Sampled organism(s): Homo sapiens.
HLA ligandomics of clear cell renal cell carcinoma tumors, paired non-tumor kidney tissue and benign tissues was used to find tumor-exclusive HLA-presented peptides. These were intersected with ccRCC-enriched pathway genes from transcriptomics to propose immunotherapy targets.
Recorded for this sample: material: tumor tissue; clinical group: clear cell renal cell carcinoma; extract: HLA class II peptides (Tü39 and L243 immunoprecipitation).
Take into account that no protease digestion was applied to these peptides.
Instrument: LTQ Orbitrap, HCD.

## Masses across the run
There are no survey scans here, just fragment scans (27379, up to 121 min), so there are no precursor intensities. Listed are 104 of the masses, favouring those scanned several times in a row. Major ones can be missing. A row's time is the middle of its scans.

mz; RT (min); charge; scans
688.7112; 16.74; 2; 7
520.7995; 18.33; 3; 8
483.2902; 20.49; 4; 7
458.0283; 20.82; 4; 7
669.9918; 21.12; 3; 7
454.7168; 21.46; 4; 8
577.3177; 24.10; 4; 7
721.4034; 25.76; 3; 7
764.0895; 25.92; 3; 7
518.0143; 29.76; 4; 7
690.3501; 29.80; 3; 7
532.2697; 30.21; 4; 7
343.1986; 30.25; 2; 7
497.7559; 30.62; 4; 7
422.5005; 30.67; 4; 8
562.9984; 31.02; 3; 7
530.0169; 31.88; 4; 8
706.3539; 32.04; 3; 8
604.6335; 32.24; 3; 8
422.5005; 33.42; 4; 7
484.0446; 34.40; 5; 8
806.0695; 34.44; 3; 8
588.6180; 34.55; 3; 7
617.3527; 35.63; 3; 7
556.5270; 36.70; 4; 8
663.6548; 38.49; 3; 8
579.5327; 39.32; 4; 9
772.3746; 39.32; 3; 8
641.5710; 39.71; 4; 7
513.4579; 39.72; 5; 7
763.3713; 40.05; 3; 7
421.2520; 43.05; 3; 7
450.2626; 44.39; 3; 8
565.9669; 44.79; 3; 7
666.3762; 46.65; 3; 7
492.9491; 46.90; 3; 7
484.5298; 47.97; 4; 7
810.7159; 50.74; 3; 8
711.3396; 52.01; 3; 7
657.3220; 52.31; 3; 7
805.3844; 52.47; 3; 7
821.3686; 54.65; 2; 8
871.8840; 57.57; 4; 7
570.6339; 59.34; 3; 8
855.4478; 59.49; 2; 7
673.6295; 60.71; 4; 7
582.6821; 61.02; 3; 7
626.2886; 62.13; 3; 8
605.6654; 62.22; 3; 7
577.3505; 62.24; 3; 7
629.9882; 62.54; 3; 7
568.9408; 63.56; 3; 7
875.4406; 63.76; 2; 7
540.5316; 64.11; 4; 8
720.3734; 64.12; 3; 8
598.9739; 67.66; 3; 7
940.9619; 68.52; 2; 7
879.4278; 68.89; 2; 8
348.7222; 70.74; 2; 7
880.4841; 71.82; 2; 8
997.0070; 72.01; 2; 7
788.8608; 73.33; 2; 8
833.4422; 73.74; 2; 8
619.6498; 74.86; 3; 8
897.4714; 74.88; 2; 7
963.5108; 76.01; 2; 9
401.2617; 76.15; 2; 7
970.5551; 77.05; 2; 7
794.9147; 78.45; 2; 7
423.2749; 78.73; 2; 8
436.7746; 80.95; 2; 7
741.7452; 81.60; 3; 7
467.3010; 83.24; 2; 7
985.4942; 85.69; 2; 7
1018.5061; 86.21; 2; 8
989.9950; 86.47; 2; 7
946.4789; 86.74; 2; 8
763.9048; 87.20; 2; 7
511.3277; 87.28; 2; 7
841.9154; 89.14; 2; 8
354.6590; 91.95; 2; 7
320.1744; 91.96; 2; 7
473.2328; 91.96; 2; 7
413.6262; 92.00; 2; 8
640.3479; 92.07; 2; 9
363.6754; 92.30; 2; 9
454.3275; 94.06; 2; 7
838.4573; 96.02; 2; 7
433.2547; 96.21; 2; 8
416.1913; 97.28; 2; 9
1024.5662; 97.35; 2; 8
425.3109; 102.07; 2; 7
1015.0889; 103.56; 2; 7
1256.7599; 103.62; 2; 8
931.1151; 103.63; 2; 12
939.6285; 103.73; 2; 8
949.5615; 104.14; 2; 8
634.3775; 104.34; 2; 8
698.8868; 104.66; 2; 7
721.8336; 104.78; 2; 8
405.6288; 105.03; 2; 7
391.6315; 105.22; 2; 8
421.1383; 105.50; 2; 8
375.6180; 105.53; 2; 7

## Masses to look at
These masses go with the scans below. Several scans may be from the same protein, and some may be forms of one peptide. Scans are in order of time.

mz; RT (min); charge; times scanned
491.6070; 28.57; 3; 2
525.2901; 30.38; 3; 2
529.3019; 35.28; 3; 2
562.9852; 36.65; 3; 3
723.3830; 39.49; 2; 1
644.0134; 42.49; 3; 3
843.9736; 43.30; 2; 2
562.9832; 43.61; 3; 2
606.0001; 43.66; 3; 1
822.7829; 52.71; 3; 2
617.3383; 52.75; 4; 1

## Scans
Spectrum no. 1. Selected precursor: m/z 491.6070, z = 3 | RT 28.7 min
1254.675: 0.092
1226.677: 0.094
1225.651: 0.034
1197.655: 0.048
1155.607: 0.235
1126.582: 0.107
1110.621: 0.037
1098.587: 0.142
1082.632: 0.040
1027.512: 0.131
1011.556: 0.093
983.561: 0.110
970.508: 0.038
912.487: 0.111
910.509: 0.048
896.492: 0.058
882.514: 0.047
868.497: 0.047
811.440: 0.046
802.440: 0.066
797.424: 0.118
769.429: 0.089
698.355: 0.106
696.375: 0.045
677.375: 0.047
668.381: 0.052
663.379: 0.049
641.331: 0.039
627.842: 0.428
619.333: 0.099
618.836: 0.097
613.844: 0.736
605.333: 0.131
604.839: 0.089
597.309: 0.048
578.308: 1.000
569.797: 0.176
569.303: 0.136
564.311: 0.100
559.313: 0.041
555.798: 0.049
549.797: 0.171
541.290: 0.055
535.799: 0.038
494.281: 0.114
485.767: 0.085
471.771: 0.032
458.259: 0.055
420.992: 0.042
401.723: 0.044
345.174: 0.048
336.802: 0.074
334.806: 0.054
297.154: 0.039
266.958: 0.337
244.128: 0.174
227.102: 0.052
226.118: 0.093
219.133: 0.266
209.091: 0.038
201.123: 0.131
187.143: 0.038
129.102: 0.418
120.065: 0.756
Candidate sequences:
1. KDTLTSRPAQGVVT	high
Source protein: Fibronectin (FN1, P02751)
Peak annotations:
b11^2 578.308
y1 120.065
b12^2 627.842
y2 219.133
b11 1155.607
b11-17^2 569.797
b2 244.128
b10^2 549.797
b10 1098.587
b11-18^2 569.303
y2-18 201.123
b12-17^2 619.333
b12-18^2 618.836
a12 1226.677
b2-18 226.118
b12 1254.675
b9^2 485.767
b7 802.440
y9-18 896.492
b4 458.259
b2-17 227.102
b3 345.174
b13^2 677.375
b7^2 401.723
int. PAQ 297.154
y11-18 1110.621

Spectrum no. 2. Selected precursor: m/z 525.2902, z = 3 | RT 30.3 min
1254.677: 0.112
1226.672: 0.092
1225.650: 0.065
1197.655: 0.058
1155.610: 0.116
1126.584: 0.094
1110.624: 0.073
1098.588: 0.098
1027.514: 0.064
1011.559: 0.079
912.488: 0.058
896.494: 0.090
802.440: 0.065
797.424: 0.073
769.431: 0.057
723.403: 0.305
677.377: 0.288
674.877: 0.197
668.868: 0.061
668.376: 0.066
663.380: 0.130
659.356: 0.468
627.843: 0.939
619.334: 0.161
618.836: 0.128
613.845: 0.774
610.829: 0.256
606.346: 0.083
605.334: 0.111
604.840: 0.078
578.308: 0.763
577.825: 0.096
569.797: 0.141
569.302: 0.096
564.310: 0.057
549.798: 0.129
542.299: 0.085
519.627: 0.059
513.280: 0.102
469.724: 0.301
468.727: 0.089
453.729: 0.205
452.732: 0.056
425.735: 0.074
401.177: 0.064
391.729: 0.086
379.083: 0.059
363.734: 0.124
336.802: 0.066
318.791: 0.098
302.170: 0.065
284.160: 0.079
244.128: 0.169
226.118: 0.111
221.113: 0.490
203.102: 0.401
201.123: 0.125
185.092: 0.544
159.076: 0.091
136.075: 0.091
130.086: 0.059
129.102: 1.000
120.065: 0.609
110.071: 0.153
Compared with scan 1, the neutral mass is about 101.05 Da heavier. The peaks in common include that scan's b10, b10^2, b11, b11^2, b12, b12^2, b13^2 and y1.
Candidate sequences:
1. KDTLTSRPAQGVVTT	high
Source protein: Fibronectin (FN1, P02751)
Peak annotations:
b12^2 627.843
b11^2 578.308
y1 120.065
y2 221.113
y2-18 203.102
b13^2 677.377
b2 244.128
b12-17^2 619.334
b11-17^2 569.797
b10^2 549.798
b12-18^2 618.836
int. VT 201.123
b11 1155.610
b12 1254.677
b2-18 226.118
b10 1098.588
b11-18^2 569.302
b13-18^2 668.376
b7 802.440
y3-18 302.170
b13-17^2 668.868

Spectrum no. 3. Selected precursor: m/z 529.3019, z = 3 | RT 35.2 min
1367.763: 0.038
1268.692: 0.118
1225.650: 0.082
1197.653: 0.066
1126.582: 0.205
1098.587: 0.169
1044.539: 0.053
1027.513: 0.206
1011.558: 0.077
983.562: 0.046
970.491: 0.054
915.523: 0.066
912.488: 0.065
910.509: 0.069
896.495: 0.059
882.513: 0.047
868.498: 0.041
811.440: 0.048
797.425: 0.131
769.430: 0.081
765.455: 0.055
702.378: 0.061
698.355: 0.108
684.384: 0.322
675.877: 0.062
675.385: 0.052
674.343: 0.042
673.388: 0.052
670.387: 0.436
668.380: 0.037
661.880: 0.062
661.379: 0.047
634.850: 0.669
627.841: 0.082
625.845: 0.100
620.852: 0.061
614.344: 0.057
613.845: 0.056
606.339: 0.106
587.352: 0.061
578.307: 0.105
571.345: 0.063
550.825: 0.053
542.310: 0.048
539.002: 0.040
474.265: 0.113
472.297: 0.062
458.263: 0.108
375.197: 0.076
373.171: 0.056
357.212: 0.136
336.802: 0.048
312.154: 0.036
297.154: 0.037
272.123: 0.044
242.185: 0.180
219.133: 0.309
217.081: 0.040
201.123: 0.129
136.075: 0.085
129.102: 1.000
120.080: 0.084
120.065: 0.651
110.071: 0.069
Compared with scan 1, this peptide measures about 113.08 Da heavier. Recurring here: that scan's y1 and y2. Moved by the same mass, divided by the ion's charge: that scan's b2 to 357.212 (b3 here), b3 to 458.263 (b4 here), b4 to 571.345 (b5 here), b7 to 915.523 (b8 here), b9^2 to 542.310 (b10^2 here).
Candidate sequences:
1. LKDTLTSRPAQGVVT	high
Source protein: Fibronectin (FN1, P02751)
Peak annotations:
b12^2 634.850
y1 120.065
b13^2 684.384
y2 219.133
b2 242.185
b3 357.212
y2-18 201.123
b12 1268.692
b4 458.263
b11^2 606.339
b12-18^2 625.845
b8 915.523
b5 571.345
b13-17^2 675.877
y9-18 896.495
b13-18^2 675.385
b10^2 542.310
int. DT 217.081
b13 1367.763
int. PAQ 297.154

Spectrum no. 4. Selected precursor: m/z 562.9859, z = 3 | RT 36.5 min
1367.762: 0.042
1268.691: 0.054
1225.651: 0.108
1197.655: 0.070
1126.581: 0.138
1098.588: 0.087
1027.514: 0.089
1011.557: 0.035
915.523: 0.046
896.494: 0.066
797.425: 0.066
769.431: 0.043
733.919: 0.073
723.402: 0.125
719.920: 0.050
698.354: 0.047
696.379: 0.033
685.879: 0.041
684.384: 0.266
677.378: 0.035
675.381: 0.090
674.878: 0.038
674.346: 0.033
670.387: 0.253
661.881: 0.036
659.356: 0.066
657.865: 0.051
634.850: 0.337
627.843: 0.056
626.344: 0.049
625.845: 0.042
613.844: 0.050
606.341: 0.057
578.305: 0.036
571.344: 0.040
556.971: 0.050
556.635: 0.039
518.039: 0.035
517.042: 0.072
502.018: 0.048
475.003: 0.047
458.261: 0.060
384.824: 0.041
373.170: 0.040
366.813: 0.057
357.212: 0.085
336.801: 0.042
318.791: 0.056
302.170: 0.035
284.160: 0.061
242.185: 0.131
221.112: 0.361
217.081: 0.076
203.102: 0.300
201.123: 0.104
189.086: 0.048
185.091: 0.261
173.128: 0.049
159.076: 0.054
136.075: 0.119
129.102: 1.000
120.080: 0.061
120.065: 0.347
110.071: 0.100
Compared with scan 3, the neutral mass is about 101.05 Da heavier. Recurring here: that scan's b5, b8, b11^2, b12, b12^2, b13, b13^2 and y1.
Candidate sequences:
1. LKDTLTSRPAQGVVTT	high
Source protein: Fibronectin (FN1, P02751)
Peak annotations:
y2 221.112
y1 120.065
b12^2 634.850
y2-18 203.102
b13^2 684.384
b2 242.185
y11-18 1098.588
b3 357.212
b14^2 733.919
b4 458.261
b11^2 606.341
b12 1268.691
b12-18^2 isotope 626.344
b8 915.523
b13 1367.762
b12-18^2 625.845
b5 571.344
y3-18 302.170

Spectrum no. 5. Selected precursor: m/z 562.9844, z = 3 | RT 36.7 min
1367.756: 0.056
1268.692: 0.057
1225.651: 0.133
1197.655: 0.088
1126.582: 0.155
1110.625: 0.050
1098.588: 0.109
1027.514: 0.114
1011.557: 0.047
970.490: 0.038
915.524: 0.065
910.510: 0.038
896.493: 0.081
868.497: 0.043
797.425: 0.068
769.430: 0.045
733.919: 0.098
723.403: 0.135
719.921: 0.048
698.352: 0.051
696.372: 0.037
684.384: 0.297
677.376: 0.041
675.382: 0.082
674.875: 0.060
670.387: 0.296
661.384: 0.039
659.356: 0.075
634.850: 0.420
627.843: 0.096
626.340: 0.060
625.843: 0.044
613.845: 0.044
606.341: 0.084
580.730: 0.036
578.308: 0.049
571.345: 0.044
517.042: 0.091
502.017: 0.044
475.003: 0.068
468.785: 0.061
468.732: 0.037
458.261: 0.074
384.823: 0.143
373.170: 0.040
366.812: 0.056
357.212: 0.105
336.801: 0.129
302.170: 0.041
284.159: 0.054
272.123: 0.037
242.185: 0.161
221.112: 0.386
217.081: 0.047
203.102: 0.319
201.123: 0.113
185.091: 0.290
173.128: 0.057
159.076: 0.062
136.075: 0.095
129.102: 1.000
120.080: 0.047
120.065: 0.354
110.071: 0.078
Same precursor as scan 4 and at about the same time. Recurring here: scan 4's b11^2, b12, b12^2, b13, b13^2, b14^2, y1 and y2.
Candidate sequences:
1. LKDTLTSRPAQGVVTT	high
Source protein: Fibronectin (FN1, P02751)
Peak annotations:
b12^2 634.850
y2 221.112
y1 120.065
y2-18 203.102
b13^2 684.384
b2 242.185
y11-18 1098.588
b3 357.212
b14^2 733.919
b11^2 606.341
b13-18^2 675.382
b4 458.261
b8 915.524
b12-17^2 626.340
b12 1268.692
b13 1367.756
b12-18^2 625.843
b5 571.345
y3-18 302.170
y9-18 910.510

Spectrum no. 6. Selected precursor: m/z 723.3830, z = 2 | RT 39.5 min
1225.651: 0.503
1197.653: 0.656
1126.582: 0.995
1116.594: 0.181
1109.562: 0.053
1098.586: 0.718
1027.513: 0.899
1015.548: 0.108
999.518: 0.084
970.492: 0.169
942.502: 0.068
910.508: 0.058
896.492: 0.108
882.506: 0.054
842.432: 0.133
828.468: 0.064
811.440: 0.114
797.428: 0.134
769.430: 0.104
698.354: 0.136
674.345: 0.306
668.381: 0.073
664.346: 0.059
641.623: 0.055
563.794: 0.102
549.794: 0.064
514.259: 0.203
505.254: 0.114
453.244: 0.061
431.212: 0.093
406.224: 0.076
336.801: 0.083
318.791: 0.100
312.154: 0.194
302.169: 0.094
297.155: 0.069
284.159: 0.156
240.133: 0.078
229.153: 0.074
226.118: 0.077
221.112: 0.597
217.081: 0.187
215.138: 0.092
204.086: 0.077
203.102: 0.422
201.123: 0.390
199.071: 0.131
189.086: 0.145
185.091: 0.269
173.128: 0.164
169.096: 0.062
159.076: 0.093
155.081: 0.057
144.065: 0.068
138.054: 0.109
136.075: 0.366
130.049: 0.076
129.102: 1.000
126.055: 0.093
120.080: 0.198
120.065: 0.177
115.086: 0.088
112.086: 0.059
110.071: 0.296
Compared with scan 2, this peptide measures about 128.10 Da lighter. The peaks in common include scan 2's y1 and y2. Moved by the same mass, divided by the ion's charge: that scan's b7 to 674.345 (b6 here), b10 to 970.492 (b9 here), b11 to 1027.513 (b10 here), b11^2 to 514.259 (b10^2 here), b12 to 1126.582 (b11 here).
Candidate sequences:
1. DTLTSRPAQGVVTT	high
Source protein: Fibronectin (FN1, P02751)
Peak annotations:
b11 1126.582
b10 1027.513
y11-18 1098.586
a12 1197.653
y2 221.112
b12 1225.651
y2-18 203.102
int. VT 201.123
b6 674.345
b10^2 514.259
b3-18 312.154
b2 217.081
y11 1116.594
y1 120.065
b9 970.492
int. VT-28 173.128
a2 189.086
b8 842.432
b2-18 199.071
b10-18^2 505.254
y10 1015.548
b11^2 563.794
a3 302.169
b4 431.212
int. TL 215.138
a10 999.518
int. PAQ 297.155
a9 942.502
y11-18^2 549.794
int. PA 169.096
int. PAQGV 453.244
immonium R-17 112.086
y9-18 910.508
b11-17 1109.562

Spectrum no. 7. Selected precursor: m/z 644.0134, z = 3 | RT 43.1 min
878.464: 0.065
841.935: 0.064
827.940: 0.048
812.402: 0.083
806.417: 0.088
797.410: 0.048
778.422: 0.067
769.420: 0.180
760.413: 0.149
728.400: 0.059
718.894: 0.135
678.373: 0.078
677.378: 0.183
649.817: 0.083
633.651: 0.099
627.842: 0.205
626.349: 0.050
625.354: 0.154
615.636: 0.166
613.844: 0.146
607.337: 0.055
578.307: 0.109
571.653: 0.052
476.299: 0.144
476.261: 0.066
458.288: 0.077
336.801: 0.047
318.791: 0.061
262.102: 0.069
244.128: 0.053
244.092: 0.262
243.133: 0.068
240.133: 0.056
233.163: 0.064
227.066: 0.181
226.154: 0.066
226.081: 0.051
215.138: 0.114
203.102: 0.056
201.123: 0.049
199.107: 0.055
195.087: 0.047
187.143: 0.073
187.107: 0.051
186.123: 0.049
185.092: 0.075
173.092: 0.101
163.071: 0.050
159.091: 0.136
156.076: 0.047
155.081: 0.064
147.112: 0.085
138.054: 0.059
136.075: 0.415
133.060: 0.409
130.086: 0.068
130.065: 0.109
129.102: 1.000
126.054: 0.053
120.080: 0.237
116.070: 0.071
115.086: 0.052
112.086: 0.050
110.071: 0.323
Against scan 2, this peptide measures about 356.17 Da heavier. The peaks in common include that scan's b2, b11^2, b12^2 and b13^2.
Candidate sequences:
1. KDTLTSRPAQGVVTTLEN	fairly high
Source protein: Fibronectin (FN1, P02751)
Peak annotations:
y1 133.060
y2-18 244.092
b12^2 627.842
b13^2 677.378
b15-18^2 769.420
b14-18^2 718.894
b11^2 578.307
b3^2 173.092
y2 262.102
b15^2 778.422
b2 244.128
immonium R-17 112.086

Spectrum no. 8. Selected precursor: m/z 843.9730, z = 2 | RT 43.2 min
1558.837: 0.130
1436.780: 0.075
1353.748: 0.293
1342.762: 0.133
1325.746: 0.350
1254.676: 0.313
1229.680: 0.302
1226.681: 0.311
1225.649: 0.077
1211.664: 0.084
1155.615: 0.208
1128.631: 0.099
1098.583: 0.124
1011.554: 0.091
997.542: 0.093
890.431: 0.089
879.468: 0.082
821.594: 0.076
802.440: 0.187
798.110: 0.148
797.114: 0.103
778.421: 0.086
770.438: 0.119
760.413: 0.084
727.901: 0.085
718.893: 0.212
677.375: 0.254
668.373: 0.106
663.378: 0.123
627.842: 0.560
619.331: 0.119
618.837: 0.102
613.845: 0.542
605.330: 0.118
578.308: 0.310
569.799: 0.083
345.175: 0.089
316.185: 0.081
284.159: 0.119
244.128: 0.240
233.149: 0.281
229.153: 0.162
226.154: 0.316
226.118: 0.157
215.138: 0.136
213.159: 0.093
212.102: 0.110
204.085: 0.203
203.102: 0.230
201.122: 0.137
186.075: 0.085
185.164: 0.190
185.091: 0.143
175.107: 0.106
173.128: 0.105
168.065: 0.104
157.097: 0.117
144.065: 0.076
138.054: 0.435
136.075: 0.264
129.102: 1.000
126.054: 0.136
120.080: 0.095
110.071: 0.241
Relative to scan 2, this peptide measures about 113.08 Da heavier. Shared peaks include that scan's b2, b7, b10, b11, b11^2, b12, b12^2 and b13^2. Shifted by that mass: scan 2's y1 to 233.149 (y2 here).
Candidate sequences:
1. KDTLTSRPAQGVVTTL	high
Source protein: Fibronectin (FN1, P02751)
Peak annotations:
int. GV-28 129.102
b12^2 627.842
y13-17 1325.746
b12 1254.676
a12 1226.681
b11^2 578.308
y12 1229.680
b13 1353.748
y2 233.149
b13^2 677.375
b2 244.128
int. TT 203.102
b14-18^2 718.893
b11 1155.615
b7 802.440
b2-18 226.118
int. TT-18 185.091
int. VT 201.122
y2-18 215.138
y13 1342.762
y15 1558.837
b10 1098.583
y13-17^2 663.378
y8-18 770.438
b12-17^2 619.331
int. GV 157.097
b13-18^2 668.373
int. TT-28 175.107
int. VT-28 173.128
b12-18^2 618.837
y11 1128.631
b3 345.175
b15^2 778.421
b14^2 727.901
y12-18 1211.664
b11-17^2 569.799
y3-18 316.185
b14-18 1436.780

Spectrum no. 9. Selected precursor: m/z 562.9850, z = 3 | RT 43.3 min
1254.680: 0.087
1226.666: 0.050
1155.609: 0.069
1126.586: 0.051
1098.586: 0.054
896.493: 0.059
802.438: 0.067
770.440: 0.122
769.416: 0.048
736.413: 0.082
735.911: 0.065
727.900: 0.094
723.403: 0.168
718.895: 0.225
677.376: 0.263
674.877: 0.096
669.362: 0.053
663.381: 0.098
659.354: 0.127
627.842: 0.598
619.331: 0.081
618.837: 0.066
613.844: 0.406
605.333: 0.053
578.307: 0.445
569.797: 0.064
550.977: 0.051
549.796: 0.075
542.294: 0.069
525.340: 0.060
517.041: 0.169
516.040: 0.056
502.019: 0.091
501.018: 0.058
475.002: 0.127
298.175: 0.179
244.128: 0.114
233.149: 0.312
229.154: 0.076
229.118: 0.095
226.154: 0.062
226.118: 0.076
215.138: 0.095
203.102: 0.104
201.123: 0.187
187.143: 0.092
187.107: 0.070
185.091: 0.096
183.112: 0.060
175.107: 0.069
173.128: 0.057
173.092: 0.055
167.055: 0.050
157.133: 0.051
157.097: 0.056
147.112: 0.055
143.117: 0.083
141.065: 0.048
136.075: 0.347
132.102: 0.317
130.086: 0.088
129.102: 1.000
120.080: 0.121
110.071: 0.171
The same neutral mass as scan 8, at another charge and at about the same time. Shared peaks include that scan's b10, b11, b11^2, b12, b12^2, b13^2, b14^2 and y2.
Candidate sequences:
1. KDTLTSRPAQGVVTTL	high
Source protein: Fibronectin (FN1, P02751)
Peak annotations:
int. GV-28 129.102
b12^2 627.842
b11^2 578.307
y1 132.102
y2 233.149
b13^2 677.376
b14-18^2 718.895
int. VT 201.123
y8-18 770.440
b2 244.128
int. TT 203.102
int. TT-18 185.091
y2-18 215.138
b14^2 727.900
b12 1254.680
b12-17^2 619.331
b2-18 226.118
b10^2 549.796
int. TT-28 175.107
b11 1155.609
b7 802.438
b12-18^2 618.837
b11-17^2 569.797
int. VT-18 183.112
int. VT-28 173.128
int. GV 157.097
b3^2 173.092
b10 1098.586
b15-18^2 769.416

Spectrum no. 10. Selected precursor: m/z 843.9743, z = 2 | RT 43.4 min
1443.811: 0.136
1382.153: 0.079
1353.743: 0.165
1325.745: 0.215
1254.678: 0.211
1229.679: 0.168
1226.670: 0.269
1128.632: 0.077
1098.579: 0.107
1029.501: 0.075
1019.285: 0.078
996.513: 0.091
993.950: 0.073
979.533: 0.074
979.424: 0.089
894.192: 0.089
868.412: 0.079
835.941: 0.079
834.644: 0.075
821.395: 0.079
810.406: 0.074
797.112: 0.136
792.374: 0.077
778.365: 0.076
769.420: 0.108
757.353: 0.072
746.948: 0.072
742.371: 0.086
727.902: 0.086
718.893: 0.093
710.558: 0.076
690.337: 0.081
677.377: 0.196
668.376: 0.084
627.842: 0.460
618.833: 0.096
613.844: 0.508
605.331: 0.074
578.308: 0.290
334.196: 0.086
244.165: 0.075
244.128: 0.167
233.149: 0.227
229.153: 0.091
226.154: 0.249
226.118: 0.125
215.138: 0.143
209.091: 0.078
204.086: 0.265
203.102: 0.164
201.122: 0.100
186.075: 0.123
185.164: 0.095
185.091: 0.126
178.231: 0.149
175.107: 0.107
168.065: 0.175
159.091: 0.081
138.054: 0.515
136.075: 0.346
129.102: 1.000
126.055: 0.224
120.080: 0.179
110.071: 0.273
The same neutral mass as scan 9, in a different charge state and at about the same time. The peaks in common include scan 9's b2, b10, b11^2, b12, b12^2, b13^2, b14^2 and y2.
Candidate sequences:
1. KDTLTSRPAQGVVTTL	high
Source protein: Fibronectin (FN1, P02751)
Peak annotations:
b12^2 627.842
b11^2 578.308
y2 233.149
y13-17 1325.745
b12 1254.678
b13^2 677.377
y12 1229.679
b2 244.128
b13 1353.743
y2-18 215.138
y14 1443.811
b2-18 226.118
b15-18^2 769.420
b10 1098.579
b12-18^2 618.833
b14-18^2 718.893
b14^2 727.902
y3 334.196
b13-18^2 668.376
y11 1128.632

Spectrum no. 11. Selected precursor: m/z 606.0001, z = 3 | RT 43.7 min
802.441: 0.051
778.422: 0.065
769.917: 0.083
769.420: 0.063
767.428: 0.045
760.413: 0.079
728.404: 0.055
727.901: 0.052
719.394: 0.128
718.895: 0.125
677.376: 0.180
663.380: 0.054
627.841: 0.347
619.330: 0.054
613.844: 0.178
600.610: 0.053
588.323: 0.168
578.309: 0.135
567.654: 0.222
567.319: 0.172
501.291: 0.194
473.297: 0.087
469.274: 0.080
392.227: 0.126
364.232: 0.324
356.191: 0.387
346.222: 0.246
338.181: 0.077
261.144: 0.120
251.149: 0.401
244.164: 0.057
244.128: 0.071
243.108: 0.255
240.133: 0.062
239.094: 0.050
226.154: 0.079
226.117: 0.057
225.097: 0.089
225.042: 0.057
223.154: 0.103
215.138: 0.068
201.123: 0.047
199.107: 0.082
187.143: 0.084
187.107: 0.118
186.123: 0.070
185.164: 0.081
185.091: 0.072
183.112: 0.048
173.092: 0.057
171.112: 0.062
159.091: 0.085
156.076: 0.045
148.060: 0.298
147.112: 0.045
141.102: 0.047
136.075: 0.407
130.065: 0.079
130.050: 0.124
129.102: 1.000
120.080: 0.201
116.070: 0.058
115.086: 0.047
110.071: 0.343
Against scan 7, the neutral mass is about 114.04 Da lighter. Shared peaks include that scan's b2, b3^2, b11^2, b12^2, b13^2 and b15^2. Shifted by that mass: that scan's y2 to 148.060 (y1 here).
Candidate sequences:
1. KDTLTSRPAQGVVTTLE	high
Source protein: Fibronectin (FN1, P02751)
Peak annotations:
int. AQGV 356.191
b12^2 627.841
y1 148.060
b13^2 677.376
b11^2 578.309
b14-18^2 isotope 719.394
b14-18^2 718.895
y1-18 130.050
y2 261.144
b15-18^2 isotope 769.917
b2 244.128
b15^2 778.422
b15-18^2 769.420
b2-18 226.117
b3^2 173.092
b14^2 isotope 728.404
b12-17^2 619.330
b14^2 727.901
b7 802.441

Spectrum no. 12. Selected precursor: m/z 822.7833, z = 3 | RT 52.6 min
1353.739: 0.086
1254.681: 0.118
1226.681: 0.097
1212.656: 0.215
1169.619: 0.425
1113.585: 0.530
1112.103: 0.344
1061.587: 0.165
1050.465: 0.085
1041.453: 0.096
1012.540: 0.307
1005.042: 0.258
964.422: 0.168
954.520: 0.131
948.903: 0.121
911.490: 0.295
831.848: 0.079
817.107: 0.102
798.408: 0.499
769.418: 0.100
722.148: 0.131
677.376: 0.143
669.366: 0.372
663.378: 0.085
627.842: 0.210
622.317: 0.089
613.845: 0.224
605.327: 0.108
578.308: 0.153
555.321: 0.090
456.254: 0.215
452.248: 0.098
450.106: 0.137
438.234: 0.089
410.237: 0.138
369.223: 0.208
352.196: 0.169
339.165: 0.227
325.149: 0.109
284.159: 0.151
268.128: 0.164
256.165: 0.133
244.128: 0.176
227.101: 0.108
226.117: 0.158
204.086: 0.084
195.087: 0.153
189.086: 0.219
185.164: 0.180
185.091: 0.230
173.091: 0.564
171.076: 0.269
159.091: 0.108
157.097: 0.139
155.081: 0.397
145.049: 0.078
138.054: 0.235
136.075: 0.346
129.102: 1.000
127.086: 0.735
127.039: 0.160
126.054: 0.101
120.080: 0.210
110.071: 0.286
Against scan 7, this peptide measures about 536.31 Da heavier. Shared peaks include that scan's b2, b3^2, b11^2, b12^2 and b13^2. Moved by the same mass: scan 7's y1 to 669.366 (y6 here), y2 to 798.408 (y7 here).
Candidate sequences:
1. KDTLTSRPAQGVVTTLENVSPPR	high
Source protein: Fibronectin (FN1, P02751)
Peak annotations:
int. GV-28 129.102
b3^2 173.091
y10 1113.585
y7 798.408
y22^2 1169.619
y6 669.366
y21^2 1112.103
y9 1012.540
y8 911.490
int. TS-18 171.076
y19^2 1005.042
int. SP 185.091
int. TS 189.086
y11 1212.656
y4 456.254
b12^2 627.842
y3 369.223
b2 244.128
y3-17 352.196
y20^2 1061.587
b2-18 226.117
b11^2 578.308
int. VSP 284.159
b13^2 677.376
int. GV 157.097
int. GVV 256.165
y18^2 954.520
b12 1254.681
b2-17 227.101
prec-17^3 817.107
b15-18^2 769.418
a12 1226.681
y5 555.321
b13 1353.739

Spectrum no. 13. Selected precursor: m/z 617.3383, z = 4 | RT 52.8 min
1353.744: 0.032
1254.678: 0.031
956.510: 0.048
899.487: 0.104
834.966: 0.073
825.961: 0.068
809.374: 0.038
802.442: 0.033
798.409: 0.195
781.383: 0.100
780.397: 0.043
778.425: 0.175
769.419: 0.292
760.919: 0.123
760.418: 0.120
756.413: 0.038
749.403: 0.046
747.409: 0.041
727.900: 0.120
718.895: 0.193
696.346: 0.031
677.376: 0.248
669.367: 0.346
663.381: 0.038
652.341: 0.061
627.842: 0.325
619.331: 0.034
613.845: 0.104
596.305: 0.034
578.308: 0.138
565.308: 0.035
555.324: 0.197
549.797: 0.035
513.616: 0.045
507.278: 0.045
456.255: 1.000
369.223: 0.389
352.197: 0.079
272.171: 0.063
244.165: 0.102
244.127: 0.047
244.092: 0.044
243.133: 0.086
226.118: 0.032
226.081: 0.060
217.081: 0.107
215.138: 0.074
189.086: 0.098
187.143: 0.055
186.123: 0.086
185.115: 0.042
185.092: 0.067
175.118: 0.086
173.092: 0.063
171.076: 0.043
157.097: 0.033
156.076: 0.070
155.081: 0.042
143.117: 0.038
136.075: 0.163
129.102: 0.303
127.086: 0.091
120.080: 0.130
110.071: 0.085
The same neutral mass as scan 12, at another charge and at about the same time. The peaks in common include that scan's b12^2, b13, b13^2, y3, y4, y5, y6 and y7.
Candidate sequences:
1. KDTLTSRPAQGVVTTLENVSPPR	high
Source protein: Fibronectin (FN1, P02751)
Peak annotations:
y4 456.255
y3 369.223
y6 669.367
b12^2 627.842
int. GV-28 129.102
b15-18^2 769.419
b13^2 677.376
y5 555.324
y7 798.409
b14-18^2 718.895
b15^2 778.425
b11^2 578.308
b14^2 727.900
int. DT 217.081
b8 899.487
y7-17 781.383
int. TS 189.086
y1 175.118
int. LE 243.133
y3-17 352.197
int. TL 215.138
b16^2 834.966
b16-18^2 825.961
int. SP 185.092
b3^2 173.092
y2 272.171
y6-17 652.341
int. EN-18 226.081
int. TL-28 187.143
b18^2 956.510
b2 244.127
int. EN 244.092
int. TS-18 171.076
y7-18 780.397
y3^2 185.115
b10^2 549.797
b12-17^2 619.331
int. GV 157.097
b7 802.442
b13 1353.744
b2-18 226.118
b12 1254.678

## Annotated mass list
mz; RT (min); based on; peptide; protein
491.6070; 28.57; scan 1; KDTLTSRPAQGVVT; FN1
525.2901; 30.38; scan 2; KDTLTSRPAQGVVTT; FN1
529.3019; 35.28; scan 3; LKDTLTSRPAQGVVT; FN1
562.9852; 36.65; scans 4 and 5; LKDTLTSRPAQGVVTT; FN1
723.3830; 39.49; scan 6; DTLTSRPAQGVVTT; FN1
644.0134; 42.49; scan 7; KDTLTSRPAQGVVTTLEN; FN1
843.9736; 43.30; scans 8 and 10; KDTLTSRPAQGVVTTL; FN1
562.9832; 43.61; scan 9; KDTLTSRPAQGVVTTL; FN1
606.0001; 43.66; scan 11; KDTLTSRPAQGVVTTLE; FN1
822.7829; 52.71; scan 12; KDTLTSRPAQGVVTTLENVSPPR; FN1
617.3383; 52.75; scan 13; KDTLTSRPAQGVVTTLENVSPPR; FN1

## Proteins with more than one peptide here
- Scans 1, 2, 3, 4, 5, 6, 7, 8, 9, 10, 11, 12 and 13: 9 peptides of Fibronectin (FN1, P02751). These scans cover residues 1886-1909 of its 2477 residues.